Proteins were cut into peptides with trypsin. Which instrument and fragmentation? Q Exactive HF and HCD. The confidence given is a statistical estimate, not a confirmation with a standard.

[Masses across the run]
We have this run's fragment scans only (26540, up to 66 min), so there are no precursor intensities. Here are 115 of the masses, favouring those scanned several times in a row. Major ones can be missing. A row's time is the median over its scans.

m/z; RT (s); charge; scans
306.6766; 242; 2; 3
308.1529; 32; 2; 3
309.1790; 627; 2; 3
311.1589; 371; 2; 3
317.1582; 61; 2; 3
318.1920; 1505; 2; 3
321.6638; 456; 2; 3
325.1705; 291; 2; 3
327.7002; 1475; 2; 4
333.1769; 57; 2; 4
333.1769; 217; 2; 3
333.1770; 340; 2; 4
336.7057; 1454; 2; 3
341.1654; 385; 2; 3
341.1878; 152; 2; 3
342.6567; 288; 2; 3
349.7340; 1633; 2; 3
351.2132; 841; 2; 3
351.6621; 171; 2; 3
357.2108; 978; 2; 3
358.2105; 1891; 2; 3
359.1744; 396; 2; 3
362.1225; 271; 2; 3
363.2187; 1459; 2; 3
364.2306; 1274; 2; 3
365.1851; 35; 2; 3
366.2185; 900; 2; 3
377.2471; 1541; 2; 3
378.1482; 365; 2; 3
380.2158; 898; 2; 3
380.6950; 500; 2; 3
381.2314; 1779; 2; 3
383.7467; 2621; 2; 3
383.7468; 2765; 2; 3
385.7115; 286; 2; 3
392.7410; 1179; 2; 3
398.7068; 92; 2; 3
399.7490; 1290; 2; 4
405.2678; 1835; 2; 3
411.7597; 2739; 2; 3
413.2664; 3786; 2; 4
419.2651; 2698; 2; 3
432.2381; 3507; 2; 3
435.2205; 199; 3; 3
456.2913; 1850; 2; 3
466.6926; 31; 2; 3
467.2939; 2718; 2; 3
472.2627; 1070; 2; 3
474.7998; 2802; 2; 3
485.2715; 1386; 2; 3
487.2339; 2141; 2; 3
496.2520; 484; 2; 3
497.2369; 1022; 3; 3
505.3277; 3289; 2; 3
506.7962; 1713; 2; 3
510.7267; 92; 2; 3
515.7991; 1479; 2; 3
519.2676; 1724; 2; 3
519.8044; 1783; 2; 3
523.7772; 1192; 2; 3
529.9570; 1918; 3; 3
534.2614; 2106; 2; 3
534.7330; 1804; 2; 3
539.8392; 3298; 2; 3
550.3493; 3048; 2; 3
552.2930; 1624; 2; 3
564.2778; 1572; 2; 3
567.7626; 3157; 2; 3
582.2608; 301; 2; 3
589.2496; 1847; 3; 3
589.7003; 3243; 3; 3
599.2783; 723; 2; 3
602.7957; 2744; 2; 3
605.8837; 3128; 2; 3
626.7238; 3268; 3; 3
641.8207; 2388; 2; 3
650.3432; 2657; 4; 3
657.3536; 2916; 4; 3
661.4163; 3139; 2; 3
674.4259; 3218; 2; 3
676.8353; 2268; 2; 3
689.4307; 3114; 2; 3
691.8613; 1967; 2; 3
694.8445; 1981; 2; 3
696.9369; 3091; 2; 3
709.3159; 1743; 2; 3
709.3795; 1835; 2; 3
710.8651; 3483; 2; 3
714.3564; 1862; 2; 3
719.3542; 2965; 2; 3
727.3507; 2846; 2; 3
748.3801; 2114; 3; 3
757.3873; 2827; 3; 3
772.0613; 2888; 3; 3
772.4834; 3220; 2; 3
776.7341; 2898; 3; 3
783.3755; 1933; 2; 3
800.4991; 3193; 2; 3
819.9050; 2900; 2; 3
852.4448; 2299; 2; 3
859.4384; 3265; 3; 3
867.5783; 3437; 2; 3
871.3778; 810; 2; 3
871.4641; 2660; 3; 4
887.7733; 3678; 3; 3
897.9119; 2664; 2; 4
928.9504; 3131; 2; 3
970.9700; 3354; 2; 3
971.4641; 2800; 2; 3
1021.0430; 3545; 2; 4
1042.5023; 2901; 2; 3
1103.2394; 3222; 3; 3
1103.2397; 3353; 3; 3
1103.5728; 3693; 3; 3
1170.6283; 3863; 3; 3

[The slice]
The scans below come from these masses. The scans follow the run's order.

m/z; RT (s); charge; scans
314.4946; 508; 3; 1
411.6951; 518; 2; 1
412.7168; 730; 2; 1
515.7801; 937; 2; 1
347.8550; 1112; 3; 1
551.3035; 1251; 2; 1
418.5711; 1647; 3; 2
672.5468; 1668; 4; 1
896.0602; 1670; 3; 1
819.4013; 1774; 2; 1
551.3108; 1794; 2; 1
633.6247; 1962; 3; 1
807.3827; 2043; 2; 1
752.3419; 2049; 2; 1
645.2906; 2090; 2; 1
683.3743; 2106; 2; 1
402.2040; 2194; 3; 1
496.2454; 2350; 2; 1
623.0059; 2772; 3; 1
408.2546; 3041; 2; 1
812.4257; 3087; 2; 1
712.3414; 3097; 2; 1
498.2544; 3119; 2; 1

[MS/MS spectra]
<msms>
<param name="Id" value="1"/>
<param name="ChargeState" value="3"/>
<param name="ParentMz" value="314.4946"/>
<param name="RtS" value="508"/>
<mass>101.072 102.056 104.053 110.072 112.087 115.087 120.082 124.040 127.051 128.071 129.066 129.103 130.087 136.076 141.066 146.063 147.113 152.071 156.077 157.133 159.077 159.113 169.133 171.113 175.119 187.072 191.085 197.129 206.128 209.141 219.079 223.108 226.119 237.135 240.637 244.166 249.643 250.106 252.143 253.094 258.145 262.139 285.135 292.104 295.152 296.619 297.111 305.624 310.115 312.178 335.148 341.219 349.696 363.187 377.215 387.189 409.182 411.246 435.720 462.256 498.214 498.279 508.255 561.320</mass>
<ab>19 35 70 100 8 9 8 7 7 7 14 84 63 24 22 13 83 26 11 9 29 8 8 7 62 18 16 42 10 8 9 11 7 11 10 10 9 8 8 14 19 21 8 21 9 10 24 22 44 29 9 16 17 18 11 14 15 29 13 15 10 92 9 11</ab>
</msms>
Best match: AGDHVVTDK
Match confidence: 99%
Assigned peaks: 101.072 = a2+; 110.072 = H immonium; 129.066 = b2+; 129.103 = y1-H2O+; 130.087 = y1-NH3+; 147.113 = y1+; 262.139 = y2+; 310.115 = internal GDH; 349.696 = y6++; 363.187 = y3+; 409.182 = internal GDHV; 435.720 = y8++; 462.256 = y4+; 561.320 = y5+

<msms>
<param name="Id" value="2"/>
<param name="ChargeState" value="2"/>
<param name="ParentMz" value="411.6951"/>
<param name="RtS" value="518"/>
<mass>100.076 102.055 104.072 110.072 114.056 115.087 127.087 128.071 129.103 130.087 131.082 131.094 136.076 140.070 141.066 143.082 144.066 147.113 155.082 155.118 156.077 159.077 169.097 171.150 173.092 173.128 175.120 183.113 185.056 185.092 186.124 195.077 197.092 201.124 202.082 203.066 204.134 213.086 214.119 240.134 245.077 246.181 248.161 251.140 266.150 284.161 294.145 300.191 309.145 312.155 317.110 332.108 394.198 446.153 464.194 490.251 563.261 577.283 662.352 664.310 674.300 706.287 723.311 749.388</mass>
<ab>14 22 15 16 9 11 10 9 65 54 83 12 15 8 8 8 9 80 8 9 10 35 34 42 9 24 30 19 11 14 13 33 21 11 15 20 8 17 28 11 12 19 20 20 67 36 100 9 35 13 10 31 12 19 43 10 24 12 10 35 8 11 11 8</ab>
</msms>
Best match: not identified

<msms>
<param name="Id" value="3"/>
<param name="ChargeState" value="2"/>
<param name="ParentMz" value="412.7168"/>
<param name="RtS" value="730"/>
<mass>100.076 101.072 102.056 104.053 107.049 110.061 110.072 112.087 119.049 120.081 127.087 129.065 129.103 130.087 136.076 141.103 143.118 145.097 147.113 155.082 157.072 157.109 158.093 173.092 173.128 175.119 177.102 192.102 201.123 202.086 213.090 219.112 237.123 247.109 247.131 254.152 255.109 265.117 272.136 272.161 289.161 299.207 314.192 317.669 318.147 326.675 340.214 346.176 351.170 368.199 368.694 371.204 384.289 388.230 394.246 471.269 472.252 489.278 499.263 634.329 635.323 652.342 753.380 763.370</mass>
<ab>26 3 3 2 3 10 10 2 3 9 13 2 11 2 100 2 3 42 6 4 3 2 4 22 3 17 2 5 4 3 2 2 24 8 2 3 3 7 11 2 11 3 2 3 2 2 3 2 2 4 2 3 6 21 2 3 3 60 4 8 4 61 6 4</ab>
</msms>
Best match: ATYTVNR
Match confidence: 99%
Assigned peaks: 112.087 = R-NH3 immonium; 136.076 = Y immonium; 145.097 = a2+; 155.082 = b2-H2O+; 157.109 = y1-H2O+; 158.093 = y1-NH3+; 173.092 = b2+; 173.128 = internal TV-CO; 175.119 = y1+; 201.123 = internal TV; 237.123 = internal TY-CO; 247.109 = internal TY-H2O; 265.117 = internal TY; 272.136 = y2-NH3+; 289.161 = y2+; 317.669 = y5-H2O++; 318.147 = b3-H2O+; 326.675 = y5++; 371.204 = y3-NH3+; 388.230 = y3+; 471.269 = y4-H2O+; 472.252 = y4-NH3+; 489.278 = y4+; 634.329 = y5-H2O+; 652.342 = y5+

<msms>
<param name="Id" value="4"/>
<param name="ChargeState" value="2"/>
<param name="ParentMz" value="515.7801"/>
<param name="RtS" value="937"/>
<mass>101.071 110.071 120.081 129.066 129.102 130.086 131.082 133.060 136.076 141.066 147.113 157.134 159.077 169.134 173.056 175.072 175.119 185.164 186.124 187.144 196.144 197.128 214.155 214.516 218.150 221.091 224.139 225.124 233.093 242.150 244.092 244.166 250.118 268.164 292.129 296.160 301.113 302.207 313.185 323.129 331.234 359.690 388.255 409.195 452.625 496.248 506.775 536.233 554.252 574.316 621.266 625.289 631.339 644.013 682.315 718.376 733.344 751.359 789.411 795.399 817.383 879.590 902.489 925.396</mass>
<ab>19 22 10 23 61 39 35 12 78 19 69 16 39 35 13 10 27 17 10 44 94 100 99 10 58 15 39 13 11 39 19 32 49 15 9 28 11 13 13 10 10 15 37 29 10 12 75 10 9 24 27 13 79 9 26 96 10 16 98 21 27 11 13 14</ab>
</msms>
Best match: QLASGGEGLAK
Match confidence: 99%
Assigned peaks: 101.071 = a1+; 129.102 = y1-H2O+; 130.086 = y1-NH3+; 131.082 = internal AS-CO; 141.066 = internal AS-H2O; 147.113 = y1+; 159.077 = internal AS; 214.155 = a2+; 218.150 = y2+; 224.139 = b2-H2O+; 225.124 = b2-NH3+; 242.150 = b2+; 244.092 = internal GGE; 296.160 = b3-NH3+; 301.113 = internal GGEG; 313.185 = b3+; 331.234 = y3+; 359.690 = y8++; 388.255 = y4+; 496.248 = b6-H2O+; 506.775 = prec-H2O++; 574.316 = y6+; 625.289 = b7-H2O+; 631.339 = y7+; 682.315 = b8-H2O+; 718.376 = y8+; 789.411 = y9+; 795.399 = b9-H2O+; 902.489 = y10+

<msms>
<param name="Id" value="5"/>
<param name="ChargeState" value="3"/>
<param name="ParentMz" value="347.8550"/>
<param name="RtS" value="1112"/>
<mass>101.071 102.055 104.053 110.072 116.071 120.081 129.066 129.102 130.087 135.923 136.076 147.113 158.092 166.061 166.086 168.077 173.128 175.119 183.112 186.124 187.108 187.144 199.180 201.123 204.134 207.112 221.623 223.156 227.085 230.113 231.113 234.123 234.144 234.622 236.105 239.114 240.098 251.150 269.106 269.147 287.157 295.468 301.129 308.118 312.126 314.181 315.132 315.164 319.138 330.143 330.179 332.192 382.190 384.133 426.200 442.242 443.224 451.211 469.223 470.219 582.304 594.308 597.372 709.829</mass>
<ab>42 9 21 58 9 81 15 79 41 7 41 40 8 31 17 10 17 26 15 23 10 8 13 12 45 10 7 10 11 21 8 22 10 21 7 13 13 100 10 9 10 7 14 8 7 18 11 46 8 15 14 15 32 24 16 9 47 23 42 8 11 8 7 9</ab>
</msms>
Best match: LHMSLQQGK
Match confidence: 98%
Assigned peaks: 101.071 = Q immonium; 104.053 = M immonium; 110.072 = H immonium; 129.102 = y1-H2O+; 130.087 = y1-NH3+; 147.113 = y1+; 186.124 = y2-H2O+; 187.108 = y2-NH3+; 204.134 = y2+; 223.156 = a2+; 251.150 = b2+; 314.181 = y3-H2O+; 315.164 = y3-NH3+; 332.192 = y3+; 382.190 = b3+; 442.242 = y4-H2O+; 443.224 = y4-NH3+; 451.211 = b4-H2O+; 469.223 = b4+; 582.304 = b5+

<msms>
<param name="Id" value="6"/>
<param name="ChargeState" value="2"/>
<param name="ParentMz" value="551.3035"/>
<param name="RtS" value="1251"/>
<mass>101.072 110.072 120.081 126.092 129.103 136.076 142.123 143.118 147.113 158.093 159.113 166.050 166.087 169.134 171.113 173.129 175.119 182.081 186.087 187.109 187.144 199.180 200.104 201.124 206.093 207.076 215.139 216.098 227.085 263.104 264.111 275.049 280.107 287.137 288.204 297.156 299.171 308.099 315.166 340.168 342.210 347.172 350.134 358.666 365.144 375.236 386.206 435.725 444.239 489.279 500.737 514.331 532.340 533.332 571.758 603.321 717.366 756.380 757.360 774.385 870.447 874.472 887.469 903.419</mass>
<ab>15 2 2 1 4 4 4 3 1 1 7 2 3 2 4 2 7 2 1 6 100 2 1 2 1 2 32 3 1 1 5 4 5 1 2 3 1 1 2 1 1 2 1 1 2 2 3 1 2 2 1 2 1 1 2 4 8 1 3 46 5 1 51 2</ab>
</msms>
Best match: TIIGNNNSIR
Match confidence: 99%
Assigned peaks: 143.118 = internal IG-CO; 158.093 = y1-NH3+; 171.113 = internal IG; 173.129 = internal SI-CO; 175.119 = y1+; 187.144 = a2+; 201.124 = internal SI; 215.139 = b2+; 288.204 = y2+; 297.156 = internal NSI-H2O; 315.166 = internal NSI; 375.236 = y3+; 435.725 = y8-NH3++; 444.239 = y8++; 489.279 = y4+; 603.321 = y5+; 717.366 = y6+; 756.380 = y7-H2O+; 757.360 = y7-NH3+; 774.385 = y7+; 870.447 = y8-NH3+; 887.469 = y8+

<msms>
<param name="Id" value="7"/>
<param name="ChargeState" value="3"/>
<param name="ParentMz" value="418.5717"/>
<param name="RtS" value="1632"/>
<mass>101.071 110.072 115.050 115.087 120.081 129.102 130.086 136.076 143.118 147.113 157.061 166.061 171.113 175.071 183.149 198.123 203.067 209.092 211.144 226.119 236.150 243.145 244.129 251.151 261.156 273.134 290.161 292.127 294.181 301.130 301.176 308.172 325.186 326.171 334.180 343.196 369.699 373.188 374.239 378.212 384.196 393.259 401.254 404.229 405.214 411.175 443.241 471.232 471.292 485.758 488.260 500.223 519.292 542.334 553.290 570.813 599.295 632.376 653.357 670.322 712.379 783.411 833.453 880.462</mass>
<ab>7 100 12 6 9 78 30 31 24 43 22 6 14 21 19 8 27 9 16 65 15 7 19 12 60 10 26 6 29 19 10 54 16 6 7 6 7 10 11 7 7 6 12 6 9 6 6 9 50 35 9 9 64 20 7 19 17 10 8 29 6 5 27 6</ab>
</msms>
Best match: LGLHYQAPLNK
Match confidence: 99%
Assigned peaks: 101.071 = Q immonium; 110.072 = H immonium; 129.102 = y1-H2O+; 130.086 = y1-NH3+; 136.076 = Y immonium; 143.118 = a2+; 147.113 = y1+; 171.113 = b2+; 183.149 = internal PL-CO; 211.144 = internal PL; 236.150 = y4++; 243.145 = y2-H2O+; 244.129 = y2-NH3+; 251.151 = internal LH; 261.156 = y2+; 273.134 = internal HY-CO; 292.127 = internal YQ; 301.130 = internal HY; 308.172 = internal GLH; 325.186 = internal PLN; 374.239 = y3+; 471.232 = internal GLHY; 471.292 = y4+; 485.758 = y8++; 500.223 = internal HYQA; 542.334 = y5+; 570.813 = y10++; 653.357 = y6-NH3+; 712.379 = b6+; 783.411 = b7+; 833.453 = y7+; 880.462 = b8+

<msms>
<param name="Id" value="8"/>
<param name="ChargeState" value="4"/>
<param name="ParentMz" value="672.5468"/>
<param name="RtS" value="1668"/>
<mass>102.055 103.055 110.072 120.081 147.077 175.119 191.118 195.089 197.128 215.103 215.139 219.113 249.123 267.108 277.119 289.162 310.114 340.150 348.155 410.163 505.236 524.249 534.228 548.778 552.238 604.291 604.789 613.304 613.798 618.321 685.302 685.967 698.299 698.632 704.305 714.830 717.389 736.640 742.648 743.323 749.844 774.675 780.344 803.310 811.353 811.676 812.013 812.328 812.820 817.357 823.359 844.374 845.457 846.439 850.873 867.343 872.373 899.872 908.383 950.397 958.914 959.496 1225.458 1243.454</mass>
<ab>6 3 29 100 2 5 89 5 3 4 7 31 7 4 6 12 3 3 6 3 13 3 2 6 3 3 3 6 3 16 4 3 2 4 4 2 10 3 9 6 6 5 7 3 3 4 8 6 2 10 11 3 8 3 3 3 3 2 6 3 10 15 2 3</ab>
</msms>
Best match: AFEIDGHTDSDASDEHNQVLSENR picked at isotope +1
Match confidence: 99%
Assigned peaks: 102.055 = E immonium; 110.072 = H immonium; 120.081 = F immonium; 175.119 = y1+; 191.118 = a2+; 195.089 = internal GH; 219.113 = b2+; 249.123 = internal FE-CO; 267.108 = internal EH; 277.119 = internal FE; 289.162 = y2+; 310.114 = internal DGH; 348.155 = b3+; 505.236 = y4+; 548.778 = y9++; 604.291 = y10-H2O++; 604.789 = y10-NH3++; 613.304 = y10++; 618.321 = y5+; 685.302 = y18+++; 704.305 = y19+++; 717.389 = y6+; 742.648 = y20+++; 749.844 = y13++; 780.344 = y21+++; 823.359 = y22+++; 850.873 = y15++; 872.373 = y23+++; 899.872 = y16-NH3++; 908.383 = y16++; 950.397 = y17-NH3++; 958.914 = y17++; 959.496 = y8+

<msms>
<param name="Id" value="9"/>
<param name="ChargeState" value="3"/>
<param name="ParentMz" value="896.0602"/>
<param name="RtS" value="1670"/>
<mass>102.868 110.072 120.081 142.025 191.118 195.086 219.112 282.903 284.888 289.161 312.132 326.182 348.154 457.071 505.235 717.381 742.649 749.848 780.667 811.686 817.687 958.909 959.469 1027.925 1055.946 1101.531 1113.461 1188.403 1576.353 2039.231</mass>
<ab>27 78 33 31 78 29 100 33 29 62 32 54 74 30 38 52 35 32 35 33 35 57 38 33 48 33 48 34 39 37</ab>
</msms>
Best match: AFEIDGHTDSDASDEHNQVLSENR
Match confidence: 90%
Assigned peaks: 110.072 = H immonium; 120.081 = F immonium; 191.118 = a2+; 195.086 = internal GH; 219.112 = b2+; 289.161 = y2+; 348.154 = b3+; 505.235 = y4+; 717.381 = y6+; 749.848 = y13++; 958.909 = y17++; 1055.946 = y19++; 1113.461 = y20++

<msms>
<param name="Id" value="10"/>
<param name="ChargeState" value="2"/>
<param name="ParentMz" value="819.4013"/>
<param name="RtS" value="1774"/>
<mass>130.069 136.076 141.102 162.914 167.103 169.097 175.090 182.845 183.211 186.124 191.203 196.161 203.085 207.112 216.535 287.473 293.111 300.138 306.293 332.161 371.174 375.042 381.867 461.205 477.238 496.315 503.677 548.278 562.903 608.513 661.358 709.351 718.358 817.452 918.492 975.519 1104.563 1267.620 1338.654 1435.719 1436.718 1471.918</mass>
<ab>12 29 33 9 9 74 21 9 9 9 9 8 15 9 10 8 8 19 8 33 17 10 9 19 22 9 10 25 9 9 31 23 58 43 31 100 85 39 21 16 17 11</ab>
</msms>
Best match: MAPAYEGTGVIAGSASR
Match confidence: 99%
Assigned peaks: 136.076 = Y immonium; 141.102 = internal AP-CO; 169.097 = internal AP; 175.090 = a2+; 203.085 = b2+; 293.111 = internal YE; 300.138 = b3+; 332.161 = internal PAY; 371.174 = b4+; 461.205 = internal PAYE; 477.238 = y5+; 548.278 = y6+; 661.358 = y7+; 709.351 = y15-H2O++; 718.358 = y15++; 817.452 = y9+; 918.492 = y10+; 975.519 = y11+; 1104.563 = y12+; 1267.620 = y13+; 1338.654 = y14+; 1435.719 = y15+; 1436.718 = y15+ isotope

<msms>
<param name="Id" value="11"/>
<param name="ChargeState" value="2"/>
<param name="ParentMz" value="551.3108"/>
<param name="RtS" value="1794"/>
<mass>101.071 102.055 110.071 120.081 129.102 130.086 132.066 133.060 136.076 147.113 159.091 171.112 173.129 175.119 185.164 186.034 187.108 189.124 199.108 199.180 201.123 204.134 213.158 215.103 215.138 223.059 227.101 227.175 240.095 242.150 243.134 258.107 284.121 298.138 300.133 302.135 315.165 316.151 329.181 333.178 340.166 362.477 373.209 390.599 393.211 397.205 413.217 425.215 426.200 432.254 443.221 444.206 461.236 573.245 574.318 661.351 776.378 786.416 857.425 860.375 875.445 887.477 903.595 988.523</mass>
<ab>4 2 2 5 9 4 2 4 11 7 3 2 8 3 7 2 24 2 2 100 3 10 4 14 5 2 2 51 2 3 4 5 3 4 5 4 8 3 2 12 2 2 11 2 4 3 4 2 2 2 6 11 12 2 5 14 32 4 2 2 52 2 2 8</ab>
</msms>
Best match: LLVDSIQEGK
Match confidence: 99%
Assigned peaks: 101.071 = Q immonium; 102.055 = E immonium; 129.102 = y1-H2O+; 130.086 = y1-NH3+; 147.113 = y1+; 173.129 = internal SI-CO; 185.164 = internal LV-CO; 187.108 = y2-NH3+; 199.180 = a2+; 201.123 = internal SI; 204.134 = y2+; 213.158 = internal LV; 215.103 = internal VD; 227.175 = b2+; 242.150 = internal IQ; 258.107 = internal QE; 284.121 = internal VDS-H2O; 302.135 = internal VDS; 315.165 = y3-H2O+; 316.151 = y3-NH3+; 329.181 = internal SIQ; 333.178 = y3+; 443.221 = y4-H2O+; 444.206 = y4-NH3+; 461.236 = y4+; 574.318 = y5+; 661.351 = y6+; 776.378 = y7+; 875.445 = y8+; 988.523 = y9+

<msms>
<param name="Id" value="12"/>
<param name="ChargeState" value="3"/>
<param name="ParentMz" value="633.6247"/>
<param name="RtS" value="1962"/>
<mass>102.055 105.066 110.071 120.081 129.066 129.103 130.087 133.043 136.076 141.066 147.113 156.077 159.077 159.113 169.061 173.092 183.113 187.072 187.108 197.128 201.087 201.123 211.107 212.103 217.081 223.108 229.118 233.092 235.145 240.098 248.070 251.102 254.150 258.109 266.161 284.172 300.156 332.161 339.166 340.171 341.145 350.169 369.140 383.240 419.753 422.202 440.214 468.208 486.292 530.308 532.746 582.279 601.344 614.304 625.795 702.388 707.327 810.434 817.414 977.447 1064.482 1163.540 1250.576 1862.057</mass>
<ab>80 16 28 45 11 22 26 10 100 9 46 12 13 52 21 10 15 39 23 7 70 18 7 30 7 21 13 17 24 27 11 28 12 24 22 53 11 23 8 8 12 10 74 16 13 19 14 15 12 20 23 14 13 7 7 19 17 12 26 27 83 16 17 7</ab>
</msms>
Best match: EGAEVYSVSC[+57.0215]DTAFVHK
Match confidence: 99%
Assigned peaks: 102.055 = a1+; 110.071 = H immonium; 120.081 = F immonium; 129.066 = internal GA; 129.103 = y1-H2O+; 130.087 = y1-NH3+; 133.043 = C(cam) immonium; 136.076 = Y immonium; 147.113 = y1+; 159.077 = a2+; 159.113 = internal SV-CO; 169.061 = b2-H2O+; 173.092 = internal TA; 187.072 = b2+; 187.108 = internal SV; 201.087 = internal AE; 201.123 = internal EV-CO; 211.107 = internal EV-H2O; 217.081 = internal DT; 223.108 = internal YS-CO; 229.118 = internal EV; 233.092 = internal YS-H2O; 240.098 = b3-H2O+; 248.070 = internal SC[+57.0215]; 251.102 = internal YS; 258.109 = b3+; 266.161 = y2-H2O+; 284.172 = y2+; 300.156 = internal AEV; 332.161 = internal VYS-H2O; 350.169 = internal VYS; 369.140 = b4-H2O+; 383.240 = y3+; 468.208 = b5-H2O+; 530.308 = y4+; 532.746 = y9++; 582.279 = y10++; 601.344 = y5+; 625.795 = y11++; 702.388 = y6+; 707.327 = y12++; 817.414 = y7+; 977.447 = y8+; 1064.482 = y9+; 1163.540 = y10+; 1250.576 = y11+

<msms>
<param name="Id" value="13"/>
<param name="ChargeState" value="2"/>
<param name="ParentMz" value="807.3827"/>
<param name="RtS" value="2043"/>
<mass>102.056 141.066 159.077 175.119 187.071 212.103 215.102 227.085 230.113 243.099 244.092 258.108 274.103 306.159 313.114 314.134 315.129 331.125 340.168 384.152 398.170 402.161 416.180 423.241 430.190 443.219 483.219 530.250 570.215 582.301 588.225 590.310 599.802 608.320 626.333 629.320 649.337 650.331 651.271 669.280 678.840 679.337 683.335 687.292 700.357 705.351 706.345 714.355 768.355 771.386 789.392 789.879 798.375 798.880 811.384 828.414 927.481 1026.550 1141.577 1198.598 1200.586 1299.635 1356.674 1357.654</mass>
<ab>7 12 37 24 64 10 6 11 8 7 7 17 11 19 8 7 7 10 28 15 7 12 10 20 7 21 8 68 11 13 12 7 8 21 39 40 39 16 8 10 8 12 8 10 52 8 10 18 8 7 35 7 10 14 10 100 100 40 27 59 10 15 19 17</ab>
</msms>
Best match: GEAGTGDVVQAVSHMR
Match confidence: 90%
Assigned peaks: 102.056 = E immonium; 159.077 = a2+; 175.119 = y1+; 187.071 = b2+; 215.102 = internal DV; 230.113 = a3+; 258.108 = b3+; 274.103 = internal TGD; 306.159 = y2+; 315.129 = b4+; 331.125 = internal GTGD; 398.170 = b5-H2O+; 416.180 = b5+; 443.219 = y3+; 530.250 = y4+; 570.215 = b7-H2O+; 588.225 = b7+; 599.802 = y11++; 629.320 = y5+; 650.331 = y12++; 669.280 = b8-H2O+; 678.840 = y13++; 679.337 = y13++ isotope; 683.335 = y6-NH3+; 687.292 = b8+; 700.357 = y6+; 705.351 = y14-H2O++; 714.355 = y14++; 768.355 = b9-H2O+; 798.375 = prec-H2O++; 798.880 = prec-NH3++; 811.384 = y7-NH3+; 828.414 = y7+; 927.481 = y8+; 1026.550 = y9+; 1141.577 = y10+; 1198.598 = y11+; 1299.635 = y12+; 1356.674 = y13+

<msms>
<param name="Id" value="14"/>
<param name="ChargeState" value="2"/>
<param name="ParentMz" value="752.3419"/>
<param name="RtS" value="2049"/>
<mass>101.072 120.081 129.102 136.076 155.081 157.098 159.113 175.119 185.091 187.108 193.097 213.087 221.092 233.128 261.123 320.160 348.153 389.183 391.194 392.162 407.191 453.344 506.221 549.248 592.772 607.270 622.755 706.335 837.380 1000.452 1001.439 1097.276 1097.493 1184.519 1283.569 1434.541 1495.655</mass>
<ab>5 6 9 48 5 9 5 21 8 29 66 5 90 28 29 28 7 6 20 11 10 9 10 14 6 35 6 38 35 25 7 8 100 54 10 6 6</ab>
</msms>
Best match: GYVSPYMVTDSER
Match confidence: 99%
Assigned peaks: 136.076 = Y immonium; 157.098 = internal SP-CO; 159.113 = internal VS-CO; 175.119 = y1+; 185.091 = internal SP; 187.108 = internal VS; 193.097 = a2+; 221.092 = b2+; 233.128 = internal PY-CO; 261.123 = internal PY; 320.160 = b3+; 348.153 = internal SPY; 389.183 = b4-H2O+; 391.194 = y3+; 392.162 = internal PYM; 407.191 = b4+; 506.221 = y4+; 549.248 = y9++; 592.772 = y10++; 607.270 = y5+; 706.335 = y6+; 837.380 = y7+; 1000.452 = y8+; 1097.493 = y9+; 1184.519 = y10+; 1283.569 = y11+

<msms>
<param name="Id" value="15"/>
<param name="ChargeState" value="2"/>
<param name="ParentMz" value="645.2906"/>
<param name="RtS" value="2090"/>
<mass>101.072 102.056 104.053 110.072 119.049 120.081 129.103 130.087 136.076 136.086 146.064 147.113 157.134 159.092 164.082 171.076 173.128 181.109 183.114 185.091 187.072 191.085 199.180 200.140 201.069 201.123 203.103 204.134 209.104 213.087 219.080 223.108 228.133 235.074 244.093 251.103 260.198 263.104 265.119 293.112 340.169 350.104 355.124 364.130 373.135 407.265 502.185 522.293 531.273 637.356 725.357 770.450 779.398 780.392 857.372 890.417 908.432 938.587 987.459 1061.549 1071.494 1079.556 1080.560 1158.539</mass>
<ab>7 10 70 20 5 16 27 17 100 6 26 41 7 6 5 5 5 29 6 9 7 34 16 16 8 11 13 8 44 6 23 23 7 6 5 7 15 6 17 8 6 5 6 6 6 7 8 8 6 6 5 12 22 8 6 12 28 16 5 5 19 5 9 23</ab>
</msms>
Best match: MSYEEQDFIK
Match confidence: 99%
Assigned peaks: 101.072 = Q immonium; 102.056 = E immonium; 104.053 = M immonium; 120.081 = F immonium; 129.103 = y1-H2O+; 130.087 = y1-NH3+; 136.076 = Y immonium; 147.113 = y1+; 191.085 = a2+; 201.069 = b2-H2O+; 219.080 = b2+; 223.108 = internal SY-CO; 244.093 = internal QD; 251.103 = internal SY; 260.198 = y2+; 263.104 = internal DF; 265.119 = internal YE-CO; 293.112 = internal YE; 355.124 = internal EQD-H2O; 364.130 = b3-H2O+; 373.135 = internal EQD; 407.265 = y3+; 522.293 = y4+; 779.398 = y6+; 890.417 = y7-H2O+; 908.432 = y7+; 1071.494 = y8+; 1158.539 = y9+

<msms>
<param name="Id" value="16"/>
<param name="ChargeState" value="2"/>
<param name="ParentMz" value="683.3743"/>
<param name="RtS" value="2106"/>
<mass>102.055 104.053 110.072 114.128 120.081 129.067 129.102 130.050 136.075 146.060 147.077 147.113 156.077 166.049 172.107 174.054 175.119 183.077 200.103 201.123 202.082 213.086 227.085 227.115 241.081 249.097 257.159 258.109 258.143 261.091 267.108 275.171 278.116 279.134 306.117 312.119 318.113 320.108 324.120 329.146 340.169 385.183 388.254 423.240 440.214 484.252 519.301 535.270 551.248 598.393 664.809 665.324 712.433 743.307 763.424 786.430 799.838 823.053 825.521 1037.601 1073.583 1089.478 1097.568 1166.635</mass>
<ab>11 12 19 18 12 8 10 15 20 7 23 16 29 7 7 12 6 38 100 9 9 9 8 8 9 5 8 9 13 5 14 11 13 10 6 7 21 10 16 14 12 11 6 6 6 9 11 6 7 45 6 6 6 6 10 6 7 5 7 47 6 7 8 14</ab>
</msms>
Best match: AQEPDLNPLIQK
Match confidence: 99%
Assigned peaks: 102.055 = E immonium; 129.102 = y1-H2O+; 147.113 = y1+; 172.107 = a2+; 183.077 = b2-NH3+; 200.103 = b2+; 213.086 = internal PD; 257.159 = y2-H2O+; 258.109 = internal QE; 258.143 = y2-NH3+; 275.171 = y2+; 312.119 = b3-NH3+; 329.146 = b3+; 388.254 = y3+; 440.214 = internal PDLN; 519.301 = y9++; 598.393 = y5+; 712.433 = y6+; 825.521 = y7+; 1037.601 = y9+; 1073.583 = b10-H2O+; 1166.635 = y10+

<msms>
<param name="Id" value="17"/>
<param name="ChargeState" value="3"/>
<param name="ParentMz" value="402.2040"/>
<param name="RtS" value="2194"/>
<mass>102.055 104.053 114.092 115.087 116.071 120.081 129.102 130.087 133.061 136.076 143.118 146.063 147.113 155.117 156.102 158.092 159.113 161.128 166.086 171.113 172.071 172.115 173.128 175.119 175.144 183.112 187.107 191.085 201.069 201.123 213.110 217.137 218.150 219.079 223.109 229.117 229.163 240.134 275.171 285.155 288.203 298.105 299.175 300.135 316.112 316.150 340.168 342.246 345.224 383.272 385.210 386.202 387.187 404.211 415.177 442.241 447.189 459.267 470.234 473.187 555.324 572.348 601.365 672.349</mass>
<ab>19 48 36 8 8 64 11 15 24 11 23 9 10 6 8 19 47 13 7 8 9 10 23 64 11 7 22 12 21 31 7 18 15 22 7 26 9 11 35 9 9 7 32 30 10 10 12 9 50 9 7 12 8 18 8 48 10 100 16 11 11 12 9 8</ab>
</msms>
Best match: MSVEADINGLR
Match confidence: 99%
Assigned peaks: 102.055 = E immonium; 104.053 = M immonium; 158.092 = y1-NH3+; 175.119 = y1+; 191.085 = a2+; 201.069 = b2-H2O+; 219.079 = b2+; 285.155 = internal ING; 288.203 = y2+; 298.105 = internal EAD-H2O; 300.135 = b3-H2O+; 316.112 = internal EAD; 316.150 = internal SVE; 345.224 = y3+; 387.187 = internal SVEA; 442.241 = y4-NH3+; 447.189 = b4+; 459.267 = y4+; 555.324 = y5-NH3+; 572.348 = y5+

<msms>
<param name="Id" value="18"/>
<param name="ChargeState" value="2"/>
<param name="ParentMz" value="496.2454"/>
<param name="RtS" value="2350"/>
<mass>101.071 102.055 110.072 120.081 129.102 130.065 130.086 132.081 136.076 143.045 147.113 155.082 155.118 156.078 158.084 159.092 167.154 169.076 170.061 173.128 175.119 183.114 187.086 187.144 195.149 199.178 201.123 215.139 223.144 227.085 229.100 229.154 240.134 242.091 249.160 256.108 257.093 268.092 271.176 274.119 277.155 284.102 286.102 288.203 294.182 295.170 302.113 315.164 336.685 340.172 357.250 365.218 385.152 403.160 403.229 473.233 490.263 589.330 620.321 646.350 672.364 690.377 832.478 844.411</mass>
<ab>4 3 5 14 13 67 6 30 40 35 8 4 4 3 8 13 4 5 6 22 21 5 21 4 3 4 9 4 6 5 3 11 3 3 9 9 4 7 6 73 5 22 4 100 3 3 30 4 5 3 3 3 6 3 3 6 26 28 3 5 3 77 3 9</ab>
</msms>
Best match: DWTVSDLR
Match confidence: 99%
Assigned peaks: 159.092 = W immonium; 173.128 = internal TV-CO; 175.119 = y1+; 183.114 = internal TV-H2O; 201.123 = internal TV; 271.176 = y2-NH3+; 274.119 = a2+; 284.102 = b2-H2O+; 288.203 = y2+; 295.170 = y5++; 302.113 = b2+; 336.685 = y6-H2O++; 385.152 = b3-H2O+; 403.160 = b3+; 403.229 = y3+; 473.233 = y4-NH3+; 490.263 = y4+; 589.330 = y5+; 672.364 = y6-H2O+; 690.377 = y6+

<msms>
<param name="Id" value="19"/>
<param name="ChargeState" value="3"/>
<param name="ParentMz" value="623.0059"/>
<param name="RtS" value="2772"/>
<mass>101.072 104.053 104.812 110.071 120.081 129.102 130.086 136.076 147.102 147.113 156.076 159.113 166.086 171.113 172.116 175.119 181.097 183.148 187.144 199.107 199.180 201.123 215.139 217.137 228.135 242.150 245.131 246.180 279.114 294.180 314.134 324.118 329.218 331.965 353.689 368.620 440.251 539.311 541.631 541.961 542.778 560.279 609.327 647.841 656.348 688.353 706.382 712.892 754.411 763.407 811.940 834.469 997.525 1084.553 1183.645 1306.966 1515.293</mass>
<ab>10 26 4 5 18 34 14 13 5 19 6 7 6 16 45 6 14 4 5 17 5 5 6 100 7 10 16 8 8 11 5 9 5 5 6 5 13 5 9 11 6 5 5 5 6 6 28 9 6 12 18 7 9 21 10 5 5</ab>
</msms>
Best match: MLPTLQVSYKPTDFVK
Match confidence: 99%
Assigned peaks: 101.072 = Q immonium; 104.053 = M immonium; 120.081 = F immonium; 129.102 = y1-H2O+; 130.086 = y1-NH3+; 136.076 = Y immonium; 147.113 = y1+; 171.113 = internal PT-CO; 181.097 = internal PT-H2O; 187.144 = internal TL-CO; 199.107 = internal PT; 215.139 = internal TL; 217.137 = a2+; 228.135 = internal QV; 242.150 = internal LQ; 245.131 = b2+; 246.180 = y2+; 314.134 = internal PTD; 353.689 = y6++; 440.251 = internal PTLQ; 541.631 = y14+++; 541.961 = y14+++ isotope; 542.778 = y9++; 609.327 = y5+; 647.841 = y11-NH3++; 656.348 = y11++; 688.353 = y6-H2O+; 706.382 = y6+; 712.892 = y12++; 754.411 = y13-H2O++; 763.407 = y13++; 811.940 = y14++; 834.469 = y7+; 997.525 = y8+; 1084.553 = y9+; 1183.645 = y10+

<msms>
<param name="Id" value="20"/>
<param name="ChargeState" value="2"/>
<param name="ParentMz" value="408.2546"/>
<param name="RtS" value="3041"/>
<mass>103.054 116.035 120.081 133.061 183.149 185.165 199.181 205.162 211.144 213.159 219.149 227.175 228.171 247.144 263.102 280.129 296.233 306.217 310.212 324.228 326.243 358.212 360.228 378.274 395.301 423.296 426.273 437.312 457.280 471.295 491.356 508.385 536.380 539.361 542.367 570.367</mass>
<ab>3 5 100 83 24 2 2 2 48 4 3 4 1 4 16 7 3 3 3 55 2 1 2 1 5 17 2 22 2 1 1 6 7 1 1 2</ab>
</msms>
Best match: no confident match

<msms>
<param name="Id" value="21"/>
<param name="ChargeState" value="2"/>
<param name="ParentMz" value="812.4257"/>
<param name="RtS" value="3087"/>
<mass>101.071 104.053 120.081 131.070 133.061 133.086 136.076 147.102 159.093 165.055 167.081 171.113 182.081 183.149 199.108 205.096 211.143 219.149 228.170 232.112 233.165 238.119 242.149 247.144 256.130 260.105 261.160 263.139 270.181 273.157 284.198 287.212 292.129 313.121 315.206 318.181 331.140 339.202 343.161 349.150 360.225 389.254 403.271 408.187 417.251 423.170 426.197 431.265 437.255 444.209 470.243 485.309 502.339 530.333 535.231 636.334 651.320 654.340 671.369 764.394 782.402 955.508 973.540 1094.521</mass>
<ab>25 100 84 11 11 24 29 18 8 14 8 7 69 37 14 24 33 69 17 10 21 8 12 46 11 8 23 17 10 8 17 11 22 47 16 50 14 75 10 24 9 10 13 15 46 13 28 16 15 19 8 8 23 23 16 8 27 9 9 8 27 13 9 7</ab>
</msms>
Best match: FVLGLPTGSTPLQMY
Match confidence: 99%
Assigned peaks: 101.071 = Q immonium; 104.053 = M immonium; 120.081 = F immonium; 136.076 = Y immonium; 171.113 = internal LG; 182.081 = y1+; 183.149 = internal LP-CO; 199.108 = internal PT; 211.143 = internal LP; 219.149 = a2+; 232.112 = internal QM-CO; 238.119 = internal PTG-H2O; 242.149 = internal LQ; 247.144 = b2+; 256.130 = internal PTG; 260.105 = internal QM; 270.181 = internal VLG; 284.198 = internal LGL; 313.121 = y2+; 339.202 = internal PLQ; 343.161 = internal PTGS; 360.225 = b3+; 389.254 = a4+; 417.251 = b4+; 423.170 = y3-H2O+; 444.209 = internal PTGST; 470.243 = internal PLQM; 502.339 = a5+; 530.333 = b5+; 651.320 = y5+; 973.540 = b10+; 1094.521 = y10+

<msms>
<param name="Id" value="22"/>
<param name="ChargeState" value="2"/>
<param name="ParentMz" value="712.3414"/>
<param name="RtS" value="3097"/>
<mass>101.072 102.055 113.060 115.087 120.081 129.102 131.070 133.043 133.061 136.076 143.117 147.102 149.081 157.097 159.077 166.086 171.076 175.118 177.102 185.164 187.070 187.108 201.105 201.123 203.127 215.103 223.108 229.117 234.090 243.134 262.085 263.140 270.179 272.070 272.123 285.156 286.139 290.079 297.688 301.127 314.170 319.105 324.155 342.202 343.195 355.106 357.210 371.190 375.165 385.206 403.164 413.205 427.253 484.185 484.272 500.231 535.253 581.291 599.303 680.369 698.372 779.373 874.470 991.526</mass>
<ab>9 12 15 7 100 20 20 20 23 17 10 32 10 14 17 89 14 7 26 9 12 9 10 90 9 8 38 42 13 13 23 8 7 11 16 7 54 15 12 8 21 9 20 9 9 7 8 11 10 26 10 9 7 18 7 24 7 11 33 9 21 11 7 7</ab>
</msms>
Best match: DLGVDVVLEC[+57.0215]TGF
Match confidence: 99%
Assigned peaks: 102.055 = E immonium; 120.081 = F immonium; 129.102 = internal GV-CO; 133.043 = C(cam) immonium; 157.097 = internal GV; 159.077 = internal TG; 166.086 = y1+; 187.108 = internal VD-CO; 201.123 = a2+; 215.103 = internal VD; 223.108 = y2+; 229.117 = b2+; 234.090 = internal C[+57.0215]T-CO; 243.134 = internal LE; 262.085 = internal C[+57.0215]T; 270.179 = internal LGV; 272.070 = internal EC[+57.0215]-H2O; 272.123 = internal GVD; 286.139 = b3+; 290.079 = internal EC[+57.0215]; 314.170 = internal VDV; 319.105 = internal C[+57.0215]TG; 324.155 = y3+; 342.202 = internal VLE; 357.210 = a4+; 371.190 = internal GVDV; 385.206 = b4+; 403.164 = internal LEC[+57.0215]; 427.253 = internal DVVL; 484.185 = y4+; 500.231 = b5+; 581.291 = b6-H2O+; 599.303 = b6+; 698.372 = b7+

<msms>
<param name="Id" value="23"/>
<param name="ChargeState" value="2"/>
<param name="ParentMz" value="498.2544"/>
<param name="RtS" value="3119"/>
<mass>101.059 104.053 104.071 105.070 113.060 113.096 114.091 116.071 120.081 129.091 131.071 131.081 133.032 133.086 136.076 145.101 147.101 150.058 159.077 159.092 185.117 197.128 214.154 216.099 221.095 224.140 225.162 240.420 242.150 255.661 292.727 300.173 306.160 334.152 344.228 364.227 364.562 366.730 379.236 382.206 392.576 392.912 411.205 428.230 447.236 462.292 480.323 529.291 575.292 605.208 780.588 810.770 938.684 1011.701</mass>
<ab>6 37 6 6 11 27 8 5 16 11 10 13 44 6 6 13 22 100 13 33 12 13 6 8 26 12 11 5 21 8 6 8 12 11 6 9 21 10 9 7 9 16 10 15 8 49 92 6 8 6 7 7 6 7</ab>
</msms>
Best match: QLWFISAM
Match confidence: 95%
Assigned peaks: 104.053 = M immonium; 120.081 = F immonium; 150.058 = y1+; 159.092 = W immonium; 214.154 = a2+; 221.095 = y2+; 224.140 = b2-H2O+; 242.150 = b2+; 411.205 = b3-NH3+; 428.230 = b3+; 447.236 = internal LWF; 575.292 = b4+

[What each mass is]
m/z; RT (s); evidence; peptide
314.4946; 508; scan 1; AGDHVVTDK
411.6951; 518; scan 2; unknown
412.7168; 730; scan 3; ATYTVNR
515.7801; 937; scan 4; QLASGGEGLAK
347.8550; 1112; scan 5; LHMSLQQGK
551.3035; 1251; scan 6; TIIGNNNSIR
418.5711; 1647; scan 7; LGLHYQAPLNK
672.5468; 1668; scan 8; AFEIDGHTDSDASDEHNQVLSENR picked at isotope +1
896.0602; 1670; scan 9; AFEIDGHTDSDASDEHNQVLSENR
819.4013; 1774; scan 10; MAPAYEGTGVIAGSASR
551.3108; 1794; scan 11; LLVDSIQEGK
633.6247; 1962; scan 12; EGAEVYSVSC[+57.0215]DTAFVHK
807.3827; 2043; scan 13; GEAGTGDVVQAVSHMR
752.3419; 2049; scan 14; GYVSPYMVTDSER
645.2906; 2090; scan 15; MSYEEQDFIK
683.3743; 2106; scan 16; AQEPDLNPLIQK
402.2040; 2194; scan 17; MSVEADINGLR
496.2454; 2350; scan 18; DWTVSDLR
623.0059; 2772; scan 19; MLPTLQVSYKPTDFVK
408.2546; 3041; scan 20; unknown
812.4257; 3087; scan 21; FVLGLPTGSTPLQMY
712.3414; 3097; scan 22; DLGVDVVLEC[+57.0215]TGF
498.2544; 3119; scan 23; QLWFISAM